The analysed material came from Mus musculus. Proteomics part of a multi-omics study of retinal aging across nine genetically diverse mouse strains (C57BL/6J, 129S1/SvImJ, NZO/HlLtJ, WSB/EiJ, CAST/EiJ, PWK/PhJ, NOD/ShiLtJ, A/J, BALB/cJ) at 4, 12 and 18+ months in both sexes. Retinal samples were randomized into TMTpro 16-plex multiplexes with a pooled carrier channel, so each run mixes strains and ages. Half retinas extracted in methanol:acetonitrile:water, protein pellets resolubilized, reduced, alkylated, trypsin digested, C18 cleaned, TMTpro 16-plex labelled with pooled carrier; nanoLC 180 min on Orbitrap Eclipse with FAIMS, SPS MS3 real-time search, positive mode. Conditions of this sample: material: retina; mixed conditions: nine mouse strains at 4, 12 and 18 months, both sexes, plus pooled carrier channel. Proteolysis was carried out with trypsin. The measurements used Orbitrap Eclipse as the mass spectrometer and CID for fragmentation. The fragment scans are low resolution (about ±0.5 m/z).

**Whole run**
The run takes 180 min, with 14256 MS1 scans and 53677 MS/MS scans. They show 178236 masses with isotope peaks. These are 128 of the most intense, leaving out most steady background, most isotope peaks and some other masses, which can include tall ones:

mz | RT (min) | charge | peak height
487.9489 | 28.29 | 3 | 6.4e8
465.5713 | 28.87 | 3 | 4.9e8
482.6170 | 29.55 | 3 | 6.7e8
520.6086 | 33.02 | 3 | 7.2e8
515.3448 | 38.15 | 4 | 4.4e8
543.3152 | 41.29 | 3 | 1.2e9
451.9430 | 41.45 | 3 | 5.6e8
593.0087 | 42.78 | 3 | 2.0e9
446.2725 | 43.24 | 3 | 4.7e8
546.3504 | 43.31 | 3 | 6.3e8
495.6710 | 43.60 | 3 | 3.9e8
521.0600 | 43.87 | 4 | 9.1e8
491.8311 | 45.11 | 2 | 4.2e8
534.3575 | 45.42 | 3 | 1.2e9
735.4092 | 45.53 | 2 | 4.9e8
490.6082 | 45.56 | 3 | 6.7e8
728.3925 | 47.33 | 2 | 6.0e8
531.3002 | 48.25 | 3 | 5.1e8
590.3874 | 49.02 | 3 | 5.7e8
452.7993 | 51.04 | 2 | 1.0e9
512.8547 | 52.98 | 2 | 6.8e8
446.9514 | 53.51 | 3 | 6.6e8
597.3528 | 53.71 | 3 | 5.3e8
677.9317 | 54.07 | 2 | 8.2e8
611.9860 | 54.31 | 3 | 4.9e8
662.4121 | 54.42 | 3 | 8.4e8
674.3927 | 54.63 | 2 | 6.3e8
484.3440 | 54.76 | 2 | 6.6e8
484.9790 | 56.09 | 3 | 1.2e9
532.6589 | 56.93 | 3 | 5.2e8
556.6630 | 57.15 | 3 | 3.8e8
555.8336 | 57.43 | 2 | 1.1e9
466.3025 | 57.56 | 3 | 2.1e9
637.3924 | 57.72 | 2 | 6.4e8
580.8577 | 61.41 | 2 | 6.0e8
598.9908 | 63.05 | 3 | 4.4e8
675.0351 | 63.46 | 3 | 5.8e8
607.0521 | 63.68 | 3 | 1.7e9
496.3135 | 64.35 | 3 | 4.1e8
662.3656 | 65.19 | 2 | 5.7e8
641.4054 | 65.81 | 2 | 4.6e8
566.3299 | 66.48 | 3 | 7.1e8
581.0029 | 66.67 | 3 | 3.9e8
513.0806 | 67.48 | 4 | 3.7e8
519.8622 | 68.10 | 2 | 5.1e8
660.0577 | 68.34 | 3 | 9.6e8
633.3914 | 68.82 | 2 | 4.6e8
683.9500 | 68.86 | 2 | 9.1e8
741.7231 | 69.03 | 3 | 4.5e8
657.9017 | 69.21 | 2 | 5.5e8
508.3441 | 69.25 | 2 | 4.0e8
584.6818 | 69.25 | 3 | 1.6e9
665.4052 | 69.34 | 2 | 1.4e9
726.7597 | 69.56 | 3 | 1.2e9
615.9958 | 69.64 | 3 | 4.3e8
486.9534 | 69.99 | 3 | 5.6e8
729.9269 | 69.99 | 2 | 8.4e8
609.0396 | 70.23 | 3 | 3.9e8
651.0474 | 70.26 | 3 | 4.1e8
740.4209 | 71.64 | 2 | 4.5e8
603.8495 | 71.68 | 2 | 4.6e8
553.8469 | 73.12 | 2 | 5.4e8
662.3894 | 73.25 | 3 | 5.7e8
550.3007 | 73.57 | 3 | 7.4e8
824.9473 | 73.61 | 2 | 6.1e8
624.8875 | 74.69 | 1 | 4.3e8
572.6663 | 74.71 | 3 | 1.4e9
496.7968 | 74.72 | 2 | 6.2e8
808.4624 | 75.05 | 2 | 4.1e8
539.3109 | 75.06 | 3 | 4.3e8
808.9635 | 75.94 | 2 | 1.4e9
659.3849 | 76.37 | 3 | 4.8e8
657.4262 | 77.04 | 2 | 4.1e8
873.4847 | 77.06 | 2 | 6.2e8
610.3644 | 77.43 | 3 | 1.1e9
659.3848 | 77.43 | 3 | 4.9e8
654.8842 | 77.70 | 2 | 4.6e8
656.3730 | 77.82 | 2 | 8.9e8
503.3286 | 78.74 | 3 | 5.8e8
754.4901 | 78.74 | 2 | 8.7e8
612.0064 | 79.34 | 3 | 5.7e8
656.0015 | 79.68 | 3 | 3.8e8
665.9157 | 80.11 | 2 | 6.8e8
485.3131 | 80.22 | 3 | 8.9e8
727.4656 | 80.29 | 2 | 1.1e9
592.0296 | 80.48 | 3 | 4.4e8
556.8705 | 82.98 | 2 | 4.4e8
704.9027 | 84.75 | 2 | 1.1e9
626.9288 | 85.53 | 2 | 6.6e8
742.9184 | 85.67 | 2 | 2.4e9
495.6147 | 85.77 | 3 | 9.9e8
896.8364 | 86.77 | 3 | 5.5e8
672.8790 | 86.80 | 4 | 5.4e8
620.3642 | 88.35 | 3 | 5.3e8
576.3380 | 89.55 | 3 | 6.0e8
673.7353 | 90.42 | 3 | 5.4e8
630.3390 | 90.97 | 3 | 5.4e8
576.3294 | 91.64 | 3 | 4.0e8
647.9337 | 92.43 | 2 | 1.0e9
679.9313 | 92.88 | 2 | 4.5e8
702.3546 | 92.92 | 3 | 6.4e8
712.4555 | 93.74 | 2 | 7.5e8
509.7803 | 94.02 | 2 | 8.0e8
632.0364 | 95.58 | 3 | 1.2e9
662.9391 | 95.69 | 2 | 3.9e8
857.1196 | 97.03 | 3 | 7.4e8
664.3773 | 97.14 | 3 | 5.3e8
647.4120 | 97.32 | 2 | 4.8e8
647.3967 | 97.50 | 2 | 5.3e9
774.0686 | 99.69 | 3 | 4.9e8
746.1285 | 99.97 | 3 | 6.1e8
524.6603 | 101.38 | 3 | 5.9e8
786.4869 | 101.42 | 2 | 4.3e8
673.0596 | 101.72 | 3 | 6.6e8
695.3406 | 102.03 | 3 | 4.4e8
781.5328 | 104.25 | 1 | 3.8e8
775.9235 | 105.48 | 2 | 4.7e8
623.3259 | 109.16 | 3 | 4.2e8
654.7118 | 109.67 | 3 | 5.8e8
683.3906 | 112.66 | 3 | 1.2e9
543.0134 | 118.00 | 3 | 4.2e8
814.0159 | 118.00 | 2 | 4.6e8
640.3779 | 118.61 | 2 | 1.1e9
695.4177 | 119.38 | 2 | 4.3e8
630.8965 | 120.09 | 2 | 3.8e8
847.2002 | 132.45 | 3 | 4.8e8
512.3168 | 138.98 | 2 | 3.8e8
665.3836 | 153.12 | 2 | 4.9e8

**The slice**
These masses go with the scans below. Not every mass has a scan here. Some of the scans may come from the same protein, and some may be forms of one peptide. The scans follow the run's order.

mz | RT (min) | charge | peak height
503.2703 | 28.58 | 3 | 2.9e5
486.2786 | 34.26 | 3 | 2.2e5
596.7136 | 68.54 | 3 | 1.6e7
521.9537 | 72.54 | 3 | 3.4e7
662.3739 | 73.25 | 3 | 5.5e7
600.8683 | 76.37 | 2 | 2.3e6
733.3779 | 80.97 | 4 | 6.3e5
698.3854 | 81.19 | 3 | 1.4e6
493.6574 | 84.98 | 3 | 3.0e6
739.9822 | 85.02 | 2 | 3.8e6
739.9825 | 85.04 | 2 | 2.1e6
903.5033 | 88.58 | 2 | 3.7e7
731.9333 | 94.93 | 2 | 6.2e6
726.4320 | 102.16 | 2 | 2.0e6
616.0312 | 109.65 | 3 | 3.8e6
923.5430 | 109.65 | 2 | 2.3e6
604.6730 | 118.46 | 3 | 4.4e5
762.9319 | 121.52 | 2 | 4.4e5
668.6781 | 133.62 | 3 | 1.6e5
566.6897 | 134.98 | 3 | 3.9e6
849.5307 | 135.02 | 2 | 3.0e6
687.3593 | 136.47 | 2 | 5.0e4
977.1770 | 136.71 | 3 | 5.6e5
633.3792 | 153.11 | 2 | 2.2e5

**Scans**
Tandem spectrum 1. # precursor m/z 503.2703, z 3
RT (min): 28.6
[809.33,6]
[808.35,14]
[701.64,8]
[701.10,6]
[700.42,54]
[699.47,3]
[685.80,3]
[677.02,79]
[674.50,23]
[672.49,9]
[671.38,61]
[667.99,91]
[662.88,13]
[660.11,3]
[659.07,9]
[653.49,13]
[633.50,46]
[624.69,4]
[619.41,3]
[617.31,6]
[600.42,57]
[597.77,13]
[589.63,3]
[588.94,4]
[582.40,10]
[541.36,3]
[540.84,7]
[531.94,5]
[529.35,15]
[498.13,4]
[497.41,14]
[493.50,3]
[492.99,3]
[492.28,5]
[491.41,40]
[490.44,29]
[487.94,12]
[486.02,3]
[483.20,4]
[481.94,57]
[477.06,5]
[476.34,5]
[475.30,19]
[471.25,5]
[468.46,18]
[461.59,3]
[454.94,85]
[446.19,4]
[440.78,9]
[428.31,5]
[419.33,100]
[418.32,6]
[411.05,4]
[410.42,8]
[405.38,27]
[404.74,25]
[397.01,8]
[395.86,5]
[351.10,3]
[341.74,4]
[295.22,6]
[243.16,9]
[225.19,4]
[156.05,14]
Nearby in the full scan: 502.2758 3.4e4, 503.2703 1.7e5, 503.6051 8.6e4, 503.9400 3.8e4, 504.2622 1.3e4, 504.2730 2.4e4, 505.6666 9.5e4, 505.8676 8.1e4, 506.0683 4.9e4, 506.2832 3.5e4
Fragment matches: y1 = 156.05, y2 = 243.16, y8^2+ = 404.74, b1 = 418.32, b5^2+ = 419.33, y4 = 428.31, b6^2+ = 454.94, b2 = 475.30, b2 13C = 476.34, b7^2+ = 490.44, precursor-H2O^3+ = 497.41, y5 = 529.35, b8^2+ = 540.84, b9^2+ = 597.77, y6 = 600.42, b10^2+ = 633.50, b11-H2O^2+ = 667.99, y7 = 671.38, y7 13C = 672.49, b11^2+ = 677.02, b4 = 700.42, y8 = 808.35, y8 13C = 809.33
Top hit: [TMTpro]-IGPQHAATNASH (confident)
Source protein: Ras-related protein Rab-2A (Rab2a, P53994)

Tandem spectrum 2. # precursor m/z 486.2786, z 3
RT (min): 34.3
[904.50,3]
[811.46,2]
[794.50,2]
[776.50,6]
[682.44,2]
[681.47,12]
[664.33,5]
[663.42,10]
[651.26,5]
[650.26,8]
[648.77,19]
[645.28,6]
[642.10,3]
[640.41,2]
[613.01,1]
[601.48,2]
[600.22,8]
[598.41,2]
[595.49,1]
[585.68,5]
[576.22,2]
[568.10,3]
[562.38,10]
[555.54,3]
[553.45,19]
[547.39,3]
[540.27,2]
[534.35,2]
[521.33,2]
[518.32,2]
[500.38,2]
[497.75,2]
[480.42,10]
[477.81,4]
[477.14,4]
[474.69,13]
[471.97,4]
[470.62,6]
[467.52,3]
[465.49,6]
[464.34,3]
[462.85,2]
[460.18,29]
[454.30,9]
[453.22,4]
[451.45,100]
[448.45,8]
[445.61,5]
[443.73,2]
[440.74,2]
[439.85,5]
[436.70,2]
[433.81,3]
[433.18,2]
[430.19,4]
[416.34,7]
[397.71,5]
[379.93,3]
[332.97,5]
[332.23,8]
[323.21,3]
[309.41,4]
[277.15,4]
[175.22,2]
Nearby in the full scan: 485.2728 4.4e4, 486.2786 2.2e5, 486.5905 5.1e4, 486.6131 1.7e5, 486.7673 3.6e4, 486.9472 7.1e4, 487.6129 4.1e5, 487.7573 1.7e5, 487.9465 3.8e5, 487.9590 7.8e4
Fragment matches: y1 = 175.22, y4^2+ = 277.15, b3^2+ or y5-H2O^2+ = 332.23, y6^2+ = 397.71, y3 = 416.34, y7^2+ = 448.45, precursor-H2O^3+ = 480.42, b6^2+ = 521.33, y4 = 553.45, b2 = 562.38, b8^2+ = 642.10, b3 = 663.42, b3 13C = 664.33, y5 = 681.47, y5 13C = 682.44, b4 = 776.50, y6 = 794.50, b5 = 904.50
Top hit: [TMTpro]-QETIQHQLR (confident)
Source protein: Intraflagellar transport protein 81 homolog (Ift81, O35594)

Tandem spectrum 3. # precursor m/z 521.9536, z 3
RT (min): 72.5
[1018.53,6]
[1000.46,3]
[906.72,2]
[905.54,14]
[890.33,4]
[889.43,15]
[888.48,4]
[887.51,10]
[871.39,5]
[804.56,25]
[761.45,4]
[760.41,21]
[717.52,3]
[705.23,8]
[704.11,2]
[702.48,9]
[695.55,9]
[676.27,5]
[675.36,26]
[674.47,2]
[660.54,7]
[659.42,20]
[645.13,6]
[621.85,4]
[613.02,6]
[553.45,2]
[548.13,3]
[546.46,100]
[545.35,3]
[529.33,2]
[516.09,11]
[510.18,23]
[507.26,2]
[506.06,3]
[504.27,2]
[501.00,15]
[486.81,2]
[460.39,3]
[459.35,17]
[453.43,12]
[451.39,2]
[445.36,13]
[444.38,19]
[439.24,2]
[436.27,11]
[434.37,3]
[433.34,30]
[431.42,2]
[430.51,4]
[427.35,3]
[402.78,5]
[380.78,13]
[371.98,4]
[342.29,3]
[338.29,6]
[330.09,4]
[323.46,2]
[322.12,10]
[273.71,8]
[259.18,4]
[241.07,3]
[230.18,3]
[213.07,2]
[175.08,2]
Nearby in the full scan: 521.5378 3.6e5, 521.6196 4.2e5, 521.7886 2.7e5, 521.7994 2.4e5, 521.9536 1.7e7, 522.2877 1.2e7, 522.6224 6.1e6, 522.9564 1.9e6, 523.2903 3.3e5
Fragment matches: y1 = 175.08, y3^2+ = 230.18, y4^2+ or b2^2+ = 273.71, y2 = 322.12, y6^2+ = 380.78, b1 = 433.34, b1 13C = 434.37, y7-H2O^2+ = 436.27, b5-H2O^2+ = 444.38, b5^2+ = 453.43, y3 = 459.35, y3 13C = 460.39, b6-H2O^2+ or y8-H2O^2+ = 501.00, b6^2+ or y8^2+ = 510.18, precursor-H2O^3+ = 516.09, y4 or b2 = 546.46, b7^2+ = 553.45, b8^2+ = 621.85, y5 = 659.42, y5 13C = 660.54, b3 = 675.36, b3 13C = 676.27, b9^2+ = 695.55, y6 = 760.41, y6 13C = 761.45, b4 = 804.56, b5-H2O = 887.51, b5-H2O 13C = 888.48, y7 = 889.43, y7 13C = 890.33, b5 = 905.54, b5 13C = 906.72
Top hit: [TMTpro]-QIEETLSHFR (confident)
Source protein: Hexokinase-1 (Hk1, P17710)

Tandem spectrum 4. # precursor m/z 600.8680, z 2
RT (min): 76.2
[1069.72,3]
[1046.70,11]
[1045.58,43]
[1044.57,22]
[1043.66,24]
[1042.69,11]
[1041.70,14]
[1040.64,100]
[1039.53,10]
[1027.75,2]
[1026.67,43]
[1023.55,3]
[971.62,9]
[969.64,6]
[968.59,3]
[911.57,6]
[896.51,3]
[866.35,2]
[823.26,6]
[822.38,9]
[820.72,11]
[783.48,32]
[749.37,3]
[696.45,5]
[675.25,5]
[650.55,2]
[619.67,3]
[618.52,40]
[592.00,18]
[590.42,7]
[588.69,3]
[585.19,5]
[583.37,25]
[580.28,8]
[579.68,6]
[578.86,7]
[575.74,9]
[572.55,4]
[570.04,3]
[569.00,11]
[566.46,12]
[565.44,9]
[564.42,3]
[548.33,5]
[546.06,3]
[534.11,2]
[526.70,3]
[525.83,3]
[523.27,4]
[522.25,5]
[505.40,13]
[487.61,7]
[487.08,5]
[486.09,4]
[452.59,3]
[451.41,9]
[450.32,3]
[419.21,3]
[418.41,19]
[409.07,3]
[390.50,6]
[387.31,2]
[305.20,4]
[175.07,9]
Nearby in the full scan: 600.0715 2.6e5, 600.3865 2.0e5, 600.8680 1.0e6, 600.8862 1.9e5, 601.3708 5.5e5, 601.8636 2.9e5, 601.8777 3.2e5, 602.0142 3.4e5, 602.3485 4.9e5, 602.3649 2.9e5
Fragment matches: y1 = 175.07, a1 = 390.50, b1 = 418.41, b1 13C = 419.21, b2 = 505.40, y5-H2O = 565.44, y5 = 583.37, a3 = 590.42, precursor-H2O^2+ = 592.00, b3 = 618.52, b3 13C = 619.67, y6 = 696.45, y7 = 783.48, b6 = 911.57, b7 = 1026.67, b7 13C = 1027.75
Top hit: [TMTpro]-LSLPPVDR (confident)
Source protein: Puromycin-sensitive aminopeptidase (Npepps, Q11011)

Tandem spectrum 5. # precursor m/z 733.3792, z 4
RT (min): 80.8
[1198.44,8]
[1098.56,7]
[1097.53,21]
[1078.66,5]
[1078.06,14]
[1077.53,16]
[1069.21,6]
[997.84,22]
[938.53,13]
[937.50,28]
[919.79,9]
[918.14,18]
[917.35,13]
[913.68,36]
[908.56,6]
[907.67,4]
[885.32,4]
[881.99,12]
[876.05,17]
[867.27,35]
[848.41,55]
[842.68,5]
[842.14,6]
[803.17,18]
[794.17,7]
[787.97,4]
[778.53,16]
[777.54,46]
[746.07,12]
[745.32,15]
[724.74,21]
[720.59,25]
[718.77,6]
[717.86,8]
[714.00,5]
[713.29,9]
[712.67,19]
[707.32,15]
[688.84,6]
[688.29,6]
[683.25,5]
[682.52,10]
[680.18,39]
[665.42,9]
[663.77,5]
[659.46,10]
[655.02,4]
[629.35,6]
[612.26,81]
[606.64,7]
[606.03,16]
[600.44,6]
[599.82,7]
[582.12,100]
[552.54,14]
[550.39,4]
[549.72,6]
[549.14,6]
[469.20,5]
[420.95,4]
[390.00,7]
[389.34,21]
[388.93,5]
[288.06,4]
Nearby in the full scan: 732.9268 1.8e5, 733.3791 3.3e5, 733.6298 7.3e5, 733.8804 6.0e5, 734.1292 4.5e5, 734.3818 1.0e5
Fragment matches: y3 = 389.34, b4^2+ = 582.12, y9^2+ = 599.82, y10^2+ = 663.77, b6^2+ = 680.18, y6 = 777.54, y6 13C = 778.53, b8^2+ = 803.17, b9^2+ = 867.27, y14-H2O^2+ = 876.05, b10-H2O^2+ = 908.56, y7 = 937.50, y7 13C = 938.53, b11^2+ = 997.84, b12^2+ = 1077.53, y8 = 1097.53, y8 13C = 1098.56, y9 = 1198.44
Top hit: [TMTpro]-YVYK[TMTpro]PVMDQTC[Carbamidomethyl]C[Carbamidomethyl]PQYTIR (confident)
Source protein: Arginyl-tRNA--protein transferase 1 (Ate1, Q9Z2A5)

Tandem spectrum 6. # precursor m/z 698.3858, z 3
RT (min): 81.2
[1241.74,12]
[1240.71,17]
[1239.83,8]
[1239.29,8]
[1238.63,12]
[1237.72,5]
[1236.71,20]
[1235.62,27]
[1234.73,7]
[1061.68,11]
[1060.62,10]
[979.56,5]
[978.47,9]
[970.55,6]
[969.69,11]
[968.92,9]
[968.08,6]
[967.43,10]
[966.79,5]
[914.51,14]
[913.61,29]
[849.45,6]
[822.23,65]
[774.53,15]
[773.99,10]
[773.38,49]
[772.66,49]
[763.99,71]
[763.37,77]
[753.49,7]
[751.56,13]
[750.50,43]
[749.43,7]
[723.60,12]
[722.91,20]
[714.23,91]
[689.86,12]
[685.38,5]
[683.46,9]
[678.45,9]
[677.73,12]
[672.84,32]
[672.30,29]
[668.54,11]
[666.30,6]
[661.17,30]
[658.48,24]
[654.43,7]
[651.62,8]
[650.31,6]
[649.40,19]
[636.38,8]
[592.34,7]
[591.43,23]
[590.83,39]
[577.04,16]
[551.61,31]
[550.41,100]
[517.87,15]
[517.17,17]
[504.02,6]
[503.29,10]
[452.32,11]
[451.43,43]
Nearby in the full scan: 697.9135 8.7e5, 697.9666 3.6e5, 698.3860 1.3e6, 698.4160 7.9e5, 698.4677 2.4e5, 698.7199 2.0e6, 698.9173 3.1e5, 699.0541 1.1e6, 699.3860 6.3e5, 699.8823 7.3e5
Fragment matches: y1 = 451.43, y1 13C = 452.32, b6^2+ = 517.17, y2 = 550.41, y2 13C = 551.61, b7^2+ = 590.83, b3 = 636.38, y3 = 649.40, y3 13C = 650.31, y8^2+ = 661.17, b8^2+ = 672.30, b9^2+ = 722.91, y4 = 750.50, y4 13C = 751.56, b10-H2O^2+ = 763.37, b10^2+ = 772.66, b4 = 773.38, b11^2+ = 822.23, y5 = 913.61, y5 13C = 914.51, y6 = 1060.62
Top hit: [TMTpro]-AMEHPYFYTVVK[TMTpro] (confident)
Source protein: Casein kinase II subunit alpha (Csnk2a1, Q60737)

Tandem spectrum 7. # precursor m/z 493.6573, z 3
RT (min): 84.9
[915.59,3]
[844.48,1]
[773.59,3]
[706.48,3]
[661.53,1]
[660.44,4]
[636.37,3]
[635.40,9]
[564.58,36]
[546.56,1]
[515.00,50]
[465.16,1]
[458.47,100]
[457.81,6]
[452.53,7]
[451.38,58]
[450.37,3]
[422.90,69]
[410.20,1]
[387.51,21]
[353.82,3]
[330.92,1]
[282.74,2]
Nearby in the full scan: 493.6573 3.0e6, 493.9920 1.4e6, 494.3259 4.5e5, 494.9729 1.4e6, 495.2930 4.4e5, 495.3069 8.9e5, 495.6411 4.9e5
Fragment matches: y4^2+ = 353.82, b5^2+ = 387.51, b6^2+ = 422.90, y1 = 451.38, y1 13C = 452.53, b7^2+ = 458.47, b8^2+ = 515.00, y2 = 564.58, y3 = 635.40, y3 13C = 636.37, b4 = 660.44, b4 13C = 661.53, y4 = 706.48, b5 = 773.59, b6 = 844.48, b7 = 915.59
Top hit: [TMTpro]-VNAAIAAIK[TMTpro] (confident)
Source protein: Tubulin alpha-4A chain (Tuba4a, P68368)

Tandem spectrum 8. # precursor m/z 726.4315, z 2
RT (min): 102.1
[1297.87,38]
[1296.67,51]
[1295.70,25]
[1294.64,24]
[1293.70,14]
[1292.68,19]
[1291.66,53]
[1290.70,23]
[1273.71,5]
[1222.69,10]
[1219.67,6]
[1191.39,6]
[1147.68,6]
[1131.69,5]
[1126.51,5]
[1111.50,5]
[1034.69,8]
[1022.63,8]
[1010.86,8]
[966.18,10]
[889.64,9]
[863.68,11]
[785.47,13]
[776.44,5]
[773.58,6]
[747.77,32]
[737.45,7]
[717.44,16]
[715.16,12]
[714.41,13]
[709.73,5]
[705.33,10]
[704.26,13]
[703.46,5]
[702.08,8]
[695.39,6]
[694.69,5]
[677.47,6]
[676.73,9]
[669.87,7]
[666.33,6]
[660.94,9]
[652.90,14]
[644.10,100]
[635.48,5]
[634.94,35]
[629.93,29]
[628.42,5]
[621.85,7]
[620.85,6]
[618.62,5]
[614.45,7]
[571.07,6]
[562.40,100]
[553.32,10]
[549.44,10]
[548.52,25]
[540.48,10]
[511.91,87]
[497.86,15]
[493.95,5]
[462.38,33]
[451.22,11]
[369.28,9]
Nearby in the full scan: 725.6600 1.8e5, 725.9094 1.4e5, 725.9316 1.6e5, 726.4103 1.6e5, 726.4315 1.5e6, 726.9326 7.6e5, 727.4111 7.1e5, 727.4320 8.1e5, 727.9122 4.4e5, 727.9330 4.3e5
Fragment matches: none made
Top hit: unassigned

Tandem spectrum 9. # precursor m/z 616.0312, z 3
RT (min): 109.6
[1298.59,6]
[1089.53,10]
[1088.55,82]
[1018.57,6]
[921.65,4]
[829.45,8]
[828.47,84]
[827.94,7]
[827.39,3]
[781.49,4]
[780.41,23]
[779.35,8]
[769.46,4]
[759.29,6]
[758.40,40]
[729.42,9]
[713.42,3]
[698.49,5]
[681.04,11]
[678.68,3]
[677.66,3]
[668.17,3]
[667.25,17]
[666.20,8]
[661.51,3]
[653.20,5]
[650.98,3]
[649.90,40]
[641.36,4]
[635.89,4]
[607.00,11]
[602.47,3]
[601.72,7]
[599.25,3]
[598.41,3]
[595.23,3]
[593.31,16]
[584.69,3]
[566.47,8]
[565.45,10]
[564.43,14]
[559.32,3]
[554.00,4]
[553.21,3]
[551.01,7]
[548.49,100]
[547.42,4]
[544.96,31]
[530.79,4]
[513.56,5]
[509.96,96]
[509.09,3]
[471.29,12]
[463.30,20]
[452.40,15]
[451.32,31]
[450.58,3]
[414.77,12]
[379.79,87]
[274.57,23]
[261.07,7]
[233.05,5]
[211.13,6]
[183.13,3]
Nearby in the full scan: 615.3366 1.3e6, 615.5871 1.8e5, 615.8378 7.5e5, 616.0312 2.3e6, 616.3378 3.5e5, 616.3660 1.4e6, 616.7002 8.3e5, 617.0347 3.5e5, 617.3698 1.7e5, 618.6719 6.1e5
Fragment matches: y2^2+ = 274.57, y4^2+ = 379.79, b4^2+ = 414.77, y1 = 451.32, b5^2+ = 463.30, y6^2+ = 509.96, b6^2+ = 544.96, y2 = 548.49, y7^2+ = 559.32, b7^2+ = 593.31, b8^2+ = 649.90, y3 = 661.51, y9-H2O^2+ = 681.04, b9^2+ = 698.49, b3 = 729.42, y4 = 758.40, y4 13C = 759.29, b4 = 828.47, b4 13C = 829.45, y5 = 921.65, y6 = 1018.57, b6 = 1088.55, b6 13C = 1089.53, b8 = 1298.59
Top hit: [TMTpro]-YFNVPYPLPK[TMTpro] (confident)
Source protein: Puromycin-sensitive aminopeptidase (Npepps, Q11011)

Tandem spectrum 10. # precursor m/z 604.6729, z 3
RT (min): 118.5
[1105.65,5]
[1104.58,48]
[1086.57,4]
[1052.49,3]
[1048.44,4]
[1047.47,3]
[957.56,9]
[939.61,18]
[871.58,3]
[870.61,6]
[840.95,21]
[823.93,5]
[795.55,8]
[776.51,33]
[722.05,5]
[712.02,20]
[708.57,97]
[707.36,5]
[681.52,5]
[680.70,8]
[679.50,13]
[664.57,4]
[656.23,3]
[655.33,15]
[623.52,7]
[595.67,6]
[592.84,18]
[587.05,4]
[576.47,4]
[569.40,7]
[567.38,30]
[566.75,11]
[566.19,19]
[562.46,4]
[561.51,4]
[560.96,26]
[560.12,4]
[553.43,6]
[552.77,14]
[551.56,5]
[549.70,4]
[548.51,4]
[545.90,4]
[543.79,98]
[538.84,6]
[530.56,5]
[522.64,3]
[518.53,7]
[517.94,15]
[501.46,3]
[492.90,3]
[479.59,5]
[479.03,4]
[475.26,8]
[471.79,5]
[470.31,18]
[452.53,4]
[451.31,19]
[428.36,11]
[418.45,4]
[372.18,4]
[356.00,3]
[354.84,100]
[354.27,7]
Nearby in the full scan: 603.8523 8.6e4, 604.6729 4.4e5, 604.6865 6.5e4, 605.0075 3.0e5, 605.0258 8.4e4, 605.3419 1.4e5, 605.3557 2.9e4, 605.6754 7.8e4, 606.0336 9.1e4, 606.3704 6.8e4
Fragment matches: y3^2+ = 354.84, y4^2+ = 428.36, y1 = 451.31, b6-H2O^2+ = 470.31, y5^2+ = 471.79, b2 = 475.26, b7-H2O^2+ = 543.79, b7^2+ = 552.77, y3 = 708.57, b5 = 870.61, b5 13C = 871.58, b6-H2O = 939.61, b6 = 957.56, b7-H2O = 1086.57, b7 = 1104.58, b7 13C = 1105.65
Top hit: [TMTpro]-LGFTFSFPC[Carbamidomethyl]K[TMTpro] (confident)
Source protein: Hexokinase-1 (Hk1, P17710) (or a close relative)

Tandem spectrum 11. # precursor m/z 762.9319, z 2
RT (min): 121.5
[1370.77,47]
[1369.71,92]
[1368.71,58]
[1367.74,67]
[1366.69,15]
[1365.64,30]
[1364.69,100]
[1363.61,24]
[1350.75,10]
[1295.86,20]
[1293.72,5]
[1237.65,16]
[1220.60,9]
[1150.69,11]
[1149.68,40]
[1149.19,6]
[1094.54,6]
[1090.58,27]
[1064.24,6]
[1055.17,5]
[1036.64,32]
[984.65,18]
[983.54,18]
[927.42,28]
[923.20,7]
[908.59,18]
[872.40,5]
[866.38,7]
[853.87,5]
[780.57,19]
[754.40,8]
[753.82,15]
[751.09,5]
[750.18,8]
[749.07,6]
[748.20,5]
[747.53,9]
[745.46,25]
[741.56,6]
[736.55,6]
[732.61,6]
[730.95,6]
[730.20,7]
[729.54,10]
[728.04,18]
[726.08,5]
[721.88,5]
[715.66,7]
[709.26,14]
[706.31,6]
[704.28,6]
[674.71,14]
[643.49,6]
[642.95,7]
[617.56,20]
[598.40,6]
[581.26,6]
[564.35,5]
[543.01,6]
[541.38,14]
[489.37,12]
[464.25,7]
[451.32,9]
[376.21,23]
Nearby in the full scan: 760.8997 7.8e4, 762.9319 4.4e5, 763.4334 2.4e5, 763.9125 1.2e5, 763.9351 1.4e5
Fragment matches: b1 = 376.21, b2 = 489.37, y4-NH3 = 581.26, y4 = 598.40, b3 = 617.56, y5 = 745.46, precursor-H2O^2+ = 753.82, b4 = 780.57, y6 = 908.59, b5 = 927.42, y7 = 1036.64, b6 = 1090.58, y8 = 1149.68, y8 13C = 1150.69, b7-NH3 = 1220.60, b7 = 1237.65, b8 = 1350.75
Top hit: [TMTpro]-ALQYFYFLR (confident)
Source protein: Nuclear pore complex protein Nup93 (Nup93, Q8BJ71)

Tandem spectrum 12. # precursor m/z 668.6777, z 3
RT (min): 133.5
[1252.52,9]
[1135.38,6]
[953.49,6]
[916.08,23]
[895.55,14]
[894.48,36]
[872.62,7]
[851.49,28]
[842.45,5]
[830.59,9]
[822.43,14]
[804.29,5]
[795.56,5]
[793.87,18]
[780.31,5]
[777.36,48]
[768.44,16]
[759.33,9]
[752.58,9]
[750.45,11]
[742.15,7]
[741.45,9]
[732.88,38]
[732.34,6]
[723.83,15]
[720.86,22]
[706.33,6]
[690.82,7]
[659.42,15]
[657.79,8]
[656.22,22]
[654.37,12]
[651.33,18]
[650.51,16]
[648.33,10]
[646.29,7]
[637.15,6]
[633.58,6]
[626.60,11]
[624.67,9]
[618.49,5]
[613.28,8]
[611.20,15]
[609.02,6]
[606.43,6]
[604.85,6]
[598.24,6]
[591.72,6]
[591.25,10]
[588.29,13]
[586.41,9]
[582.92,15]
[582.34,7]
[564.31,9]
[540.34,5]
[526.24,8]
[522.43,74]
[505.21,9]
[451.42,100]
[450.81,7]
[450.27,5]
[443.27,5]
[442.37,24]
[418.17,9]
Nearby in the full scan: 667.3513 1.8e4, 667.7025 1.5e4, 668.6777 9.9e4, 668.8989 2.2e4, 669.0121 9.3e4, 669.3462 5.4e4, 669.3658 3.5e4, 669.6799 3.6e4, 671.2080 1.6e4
Fragment matches: b3 = 418.17, y1 = 451.42, b4 = 505.21, y2 = 522.43, y7^2+ = 526.24, y8^2+ = 582.92, b5-H2O = 588.29, y3 = 651.33, y9^2+ = 656.22, b13-H2O^2+ = 732.88, y11^2+ = 750.45, y4 = 752.58, b14-H2O^2+ = 768.44, b14^2+ = 777.36, y12^2+ = 793.87, y13-H2O^2+ = 842.45, y5 or y13^2+ = 851.49, y14^2+ = 916.08, b8 = 953.49, b11 = 1252.52
Top hit: [Acetyl]-MEDSTSFITVVTEAK[TMTpro] (confident)
Source protein: Oxysterol-binding protein 2 (Osbp2, Q5QNQ6)

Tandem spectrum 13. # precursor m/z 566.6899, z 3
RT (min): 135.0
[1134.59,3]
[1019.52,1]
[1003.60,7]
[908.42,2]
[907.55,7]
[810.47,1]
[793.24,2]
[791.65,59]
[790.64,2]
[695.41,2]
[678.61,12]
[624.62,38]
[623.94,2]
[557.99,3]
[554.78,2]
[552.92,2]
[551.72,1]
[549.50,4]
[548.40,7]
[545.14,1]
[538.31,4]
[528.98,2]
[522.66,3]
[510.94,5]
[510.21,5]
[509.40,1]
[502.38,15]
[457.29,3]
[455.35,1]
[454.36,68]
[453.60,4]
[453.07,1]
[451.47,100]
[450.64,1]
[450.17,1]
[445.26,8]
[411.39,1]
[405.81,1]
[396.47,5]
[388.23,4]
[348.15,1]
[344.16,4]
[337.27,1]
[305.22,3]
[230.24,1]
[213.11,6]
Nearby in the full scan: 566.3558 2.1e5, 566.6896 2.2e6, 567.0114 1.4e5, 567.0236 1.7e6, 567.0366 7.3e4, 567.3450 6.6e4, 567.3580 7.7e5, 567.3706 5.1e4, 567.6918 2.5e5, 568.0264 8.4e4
Fragment matches: b4^2+ = 396.47, y1 = 451.47, y5^2+ = 454.36, y6^2+ = 510.94, b8^2+ = 624.62, b3 = 678.61, y3 = 695.41, b4 = 791.65, y5 = 907.55, y5 13C = 908.42, b7 = 1134.59
Top hit: [TMTpro]-FLILPDMLK[TMTpro] (confident)
Source protein: Small nuclear ribonucleoprotein Sm D3 (Snrpd3, P62320)

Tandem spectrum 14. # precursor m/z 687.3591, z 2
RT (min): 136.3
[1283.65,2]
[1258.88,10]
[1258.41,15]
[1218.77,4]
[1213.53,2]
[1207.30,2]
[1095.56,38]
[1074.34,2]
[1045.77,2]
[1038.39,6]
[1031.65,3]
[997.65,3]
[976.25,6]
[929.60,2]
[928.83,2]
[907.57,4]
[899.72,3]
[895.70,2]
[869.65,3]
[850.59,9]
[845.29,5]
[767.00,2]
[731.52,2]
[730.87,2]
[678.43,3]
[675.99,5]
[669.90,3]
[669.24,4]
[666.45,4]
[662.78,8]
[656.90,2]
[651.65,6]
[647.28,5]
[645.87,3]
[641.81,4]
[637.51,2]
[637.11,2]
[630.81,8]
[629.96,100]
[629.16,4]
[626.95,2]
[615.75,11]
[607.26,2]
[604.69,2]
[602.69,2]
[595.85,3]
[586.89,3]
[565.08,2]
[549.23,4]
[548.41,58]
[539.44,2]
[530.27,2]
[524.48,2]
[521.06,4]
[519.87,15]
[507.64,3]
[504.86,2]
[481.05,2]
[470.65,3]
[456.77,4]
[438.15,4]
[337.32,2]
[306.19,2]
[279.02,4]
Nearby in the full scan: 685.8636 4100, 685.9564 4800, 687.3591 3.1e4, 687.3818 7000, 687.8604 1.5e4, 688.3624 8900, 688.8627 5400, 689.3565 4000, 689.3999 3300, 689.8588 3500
Fragment matches: y2 = 279.02, a2 = 539.44, precursor-H2O^2+ = 678.43, b5 = 850.59, b6 = 907.57, b7 = 1038.39, b8 = 1095.56, b9 = 1258.41
Top hit: [TMTpro]-FDGILGMGYP (confident)
Source protein: Cathepsin D (Ctsd, P18242)

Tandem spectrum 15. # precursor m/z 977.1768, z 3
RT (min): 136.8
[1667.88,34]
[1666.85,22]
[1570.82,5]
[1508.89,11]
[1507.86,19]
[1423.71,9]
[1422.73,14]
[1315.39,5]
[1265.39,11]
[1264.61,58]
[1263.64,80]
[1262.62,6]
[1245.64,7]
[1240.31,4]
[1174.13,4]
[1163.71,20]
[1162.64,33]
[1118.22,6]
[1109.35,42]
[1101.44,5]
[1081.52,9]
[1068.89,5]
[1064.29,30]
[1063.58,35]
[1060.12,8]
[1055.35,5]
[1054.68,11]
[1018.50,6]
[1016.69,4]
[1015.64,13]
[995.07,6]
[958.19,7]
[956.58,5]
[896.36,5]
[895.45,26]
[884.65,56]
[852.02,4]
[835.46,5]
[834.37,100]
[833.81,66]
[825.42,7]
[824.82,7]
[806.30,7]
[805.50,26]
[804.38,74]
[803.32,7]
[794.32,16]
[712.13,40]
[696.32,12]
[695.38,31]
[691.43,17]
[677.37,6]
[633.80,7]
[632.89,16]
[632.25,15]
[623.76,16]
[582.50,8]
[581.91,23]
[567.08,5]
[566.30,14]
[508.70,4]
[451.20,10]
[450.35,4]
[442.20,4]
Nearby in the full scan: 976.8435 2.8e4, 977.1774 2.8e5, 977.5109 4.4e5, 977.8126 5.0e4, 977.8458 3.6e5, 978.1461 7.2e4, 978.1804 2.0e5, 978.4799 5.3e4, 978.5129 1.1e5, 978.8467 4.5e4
Fragment matches: y1 or b6^2+ = 451.20, y2 = 566.30, b8^2+ = 581.91, y3-H2O = 677.37, b4 = 691.43, y3 = 695.38, y3 13C = 696.32, y9^2+ = 712.13, b5 = 804.38, b5 13C = 805.50, y11^2+ = 834.37, y12^2+ = 884.65, y5 = 895.45, y5 13C = 896.36, y13^2+ = 958.19, b7 = 1015.64, b7 13C = 1016.69, b15^2+ = 1018.50, y15-H2O^2+ = 1054.68, y15^2+ = 1063.58, y6 = 1081.52, b17-H2O^2+ = 1109.35, b17^2+ = 1118.22, b8 = 1162.64, b8 13C = 1163.71, b19^2+ = 1240.31, b9-H2O = 1245.64, b9 = 1263.64, b9 13C = 1264.61, y9 = 1422.73, y9 13C = 1423.71, b11 = 1507.86, b11 13C = 1508.89, y11 = 1666.85
Top hit: [TMTpro]-SLADLPNFTPFPDEWTVEDK[TMTpro] (confident)
Source protein: REST corepressor 1 (Rcor1, Q8CFE3) (or a close relative)

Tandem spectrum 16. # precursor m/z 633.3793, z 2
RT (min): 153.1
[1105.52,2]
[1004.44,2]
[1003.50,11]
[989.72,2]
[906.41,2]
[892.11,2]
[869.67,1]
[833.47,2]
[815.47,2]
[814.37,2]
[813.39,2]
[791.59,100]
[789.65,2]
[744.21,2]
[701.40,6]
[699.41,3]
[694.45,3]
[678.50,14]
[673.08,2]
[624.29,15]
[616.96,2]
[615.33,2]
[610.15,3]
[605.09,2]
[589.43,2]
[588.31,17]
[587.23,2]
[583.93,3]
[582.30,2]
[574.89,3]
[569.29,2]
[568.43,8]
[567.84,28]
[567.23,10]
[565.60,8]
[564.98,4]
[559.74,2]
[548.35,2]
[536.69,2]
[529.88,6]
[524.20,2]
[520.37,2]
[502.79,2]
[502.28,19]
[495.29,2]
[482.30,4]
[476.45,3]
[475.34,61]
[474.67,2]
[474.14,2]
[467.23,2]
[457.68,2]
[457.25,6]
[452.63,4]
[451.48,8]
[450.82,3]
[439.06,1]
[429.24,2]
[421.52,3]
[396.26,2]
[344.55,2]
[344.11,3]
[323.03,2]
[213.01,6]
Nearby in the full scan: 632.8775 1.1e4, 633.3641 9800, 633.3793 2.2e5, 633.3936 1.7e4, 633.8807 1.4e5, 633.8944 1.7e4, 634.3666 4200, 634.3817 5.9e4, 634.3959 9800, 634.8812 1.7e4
Against scan 13, the neutral mass is about 432.30 Da lighter. Shared peaks include that scan's b3 and b4. Moved by the same mass: that scan's y5 to 475.34 (y4 here).
Fragment matches: y4-H2O = 457.25, y4 = 475.34, y4 13C = 476.45, b2 = 565.60, y5 = 588.31, y5 13C = 589.43, precursor-H2O^2+ = 624.29, b3 = 678.50, y6 = 701.40, b4 = 791.59, y7 = 814.37, b6 = 1003.50, b6 13C = 1004.44
Top hit: [TMTpro]-FLILPDML (confident)
Source protein: Small nuclear ribonucleoprotein Sm D3 (Snrpd3, P62320)

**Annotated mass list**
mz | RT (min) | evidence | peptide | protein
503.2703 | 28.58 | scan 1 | [TMTpro]-IGPQHAATNASH | Rab2a
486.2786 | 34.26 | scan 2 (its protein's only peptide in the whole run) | [TMTpro]-QETIQHQLR | Ift81 (rests on one peptide)
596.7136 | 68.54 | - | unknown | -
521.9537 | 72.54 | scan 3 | [TMTpro]-QIEETLSHFR | Hk1
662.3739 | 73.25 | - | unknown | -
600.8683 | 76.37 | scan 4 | [TMTpro]-LSLPPVDR | Npepps
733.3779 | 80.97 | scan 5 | [TMTpro]-YVYK[TMTpro]PVMDQTC[Carbamidomethyl]C[Carbamidomethyl]PQYTIR | Ate1
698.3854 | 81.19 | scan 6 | [TMTpro]-AMEHPYFYTVVK[TMTpro] | Csnk2a1
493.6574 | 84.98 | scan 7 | [TMTpro]-VNAAIAAIK[TMTpro] | Tuba4a
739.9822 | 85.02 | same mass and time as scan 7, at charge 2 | [TMTpro]-VNAAIAAIK[TMTpro] | Tuba4a
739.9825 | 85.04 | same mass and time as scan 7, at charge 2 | [TMTpro]-VNAAIAAIK[TMTpro] | Tuba4a
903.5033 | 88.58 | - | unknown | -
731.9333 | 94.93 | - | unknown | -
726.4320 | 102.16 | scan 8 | unknown | -
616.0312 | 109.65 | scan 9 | [TMTpro]-YFNVPYPLPK[TMTpro] | Npepps
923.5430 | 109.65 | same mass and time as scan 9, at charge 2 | [TMTpro]-YFNVPYPLPK[TMTpro] | Npepps
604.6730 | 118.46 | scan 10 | [TMTpro]-LGFTFSFPC[Carbamidomethyl]K[TMTpro] | Hk1 (or a close relative)
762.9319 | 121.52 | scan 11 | [TMTpro]-ALQYFYFLR | Nup93
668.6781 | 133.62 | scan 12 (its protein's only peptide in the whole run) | [Acetyl]-MEDSTSFITVVTEAK[TMTpro] | Osbp2 (rests on one peptide)
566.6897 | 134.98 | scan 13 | [TMTpro]-FLILPDMLK[TMTpro] | Snrpd3
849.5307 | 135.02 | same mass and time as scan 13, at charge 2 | [TMTpro]-FLILPDMLK[TMTpro] | Snrpd3
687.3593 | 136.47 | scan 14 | [TMTpro]-FDGILGMGYP | Ctsd
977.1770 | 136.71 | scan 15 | [TMTpro]-SLADLPNFTPFPDEWTVEDK[TMTpro] | Rcor1 (or a close relative)
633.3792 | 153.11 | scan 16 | [TMTpro]-FLILPDML | Snrpd3

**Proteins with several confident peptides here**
- Scans 3 and 10: 2 peptides of Hexokinase-1 (Hk1, P17710). These scans cover residues 525-534 and 654-663 of its 974 residues. 1 of the peptides could also come from a close relative.
- Scans 4 and 9: 2 peptides of Puromycin-sensitive aminopeptidase (Npepps, Q11011). These scans cover residues 296-305 and 609-616 of its 920 residues.
- Scans 13 and 16: 2 peptides of Small nuclear ribonucleoprotein Sm D3 (Snrpd3, P62320). These scans cover residues 70-78 of its 126 residues.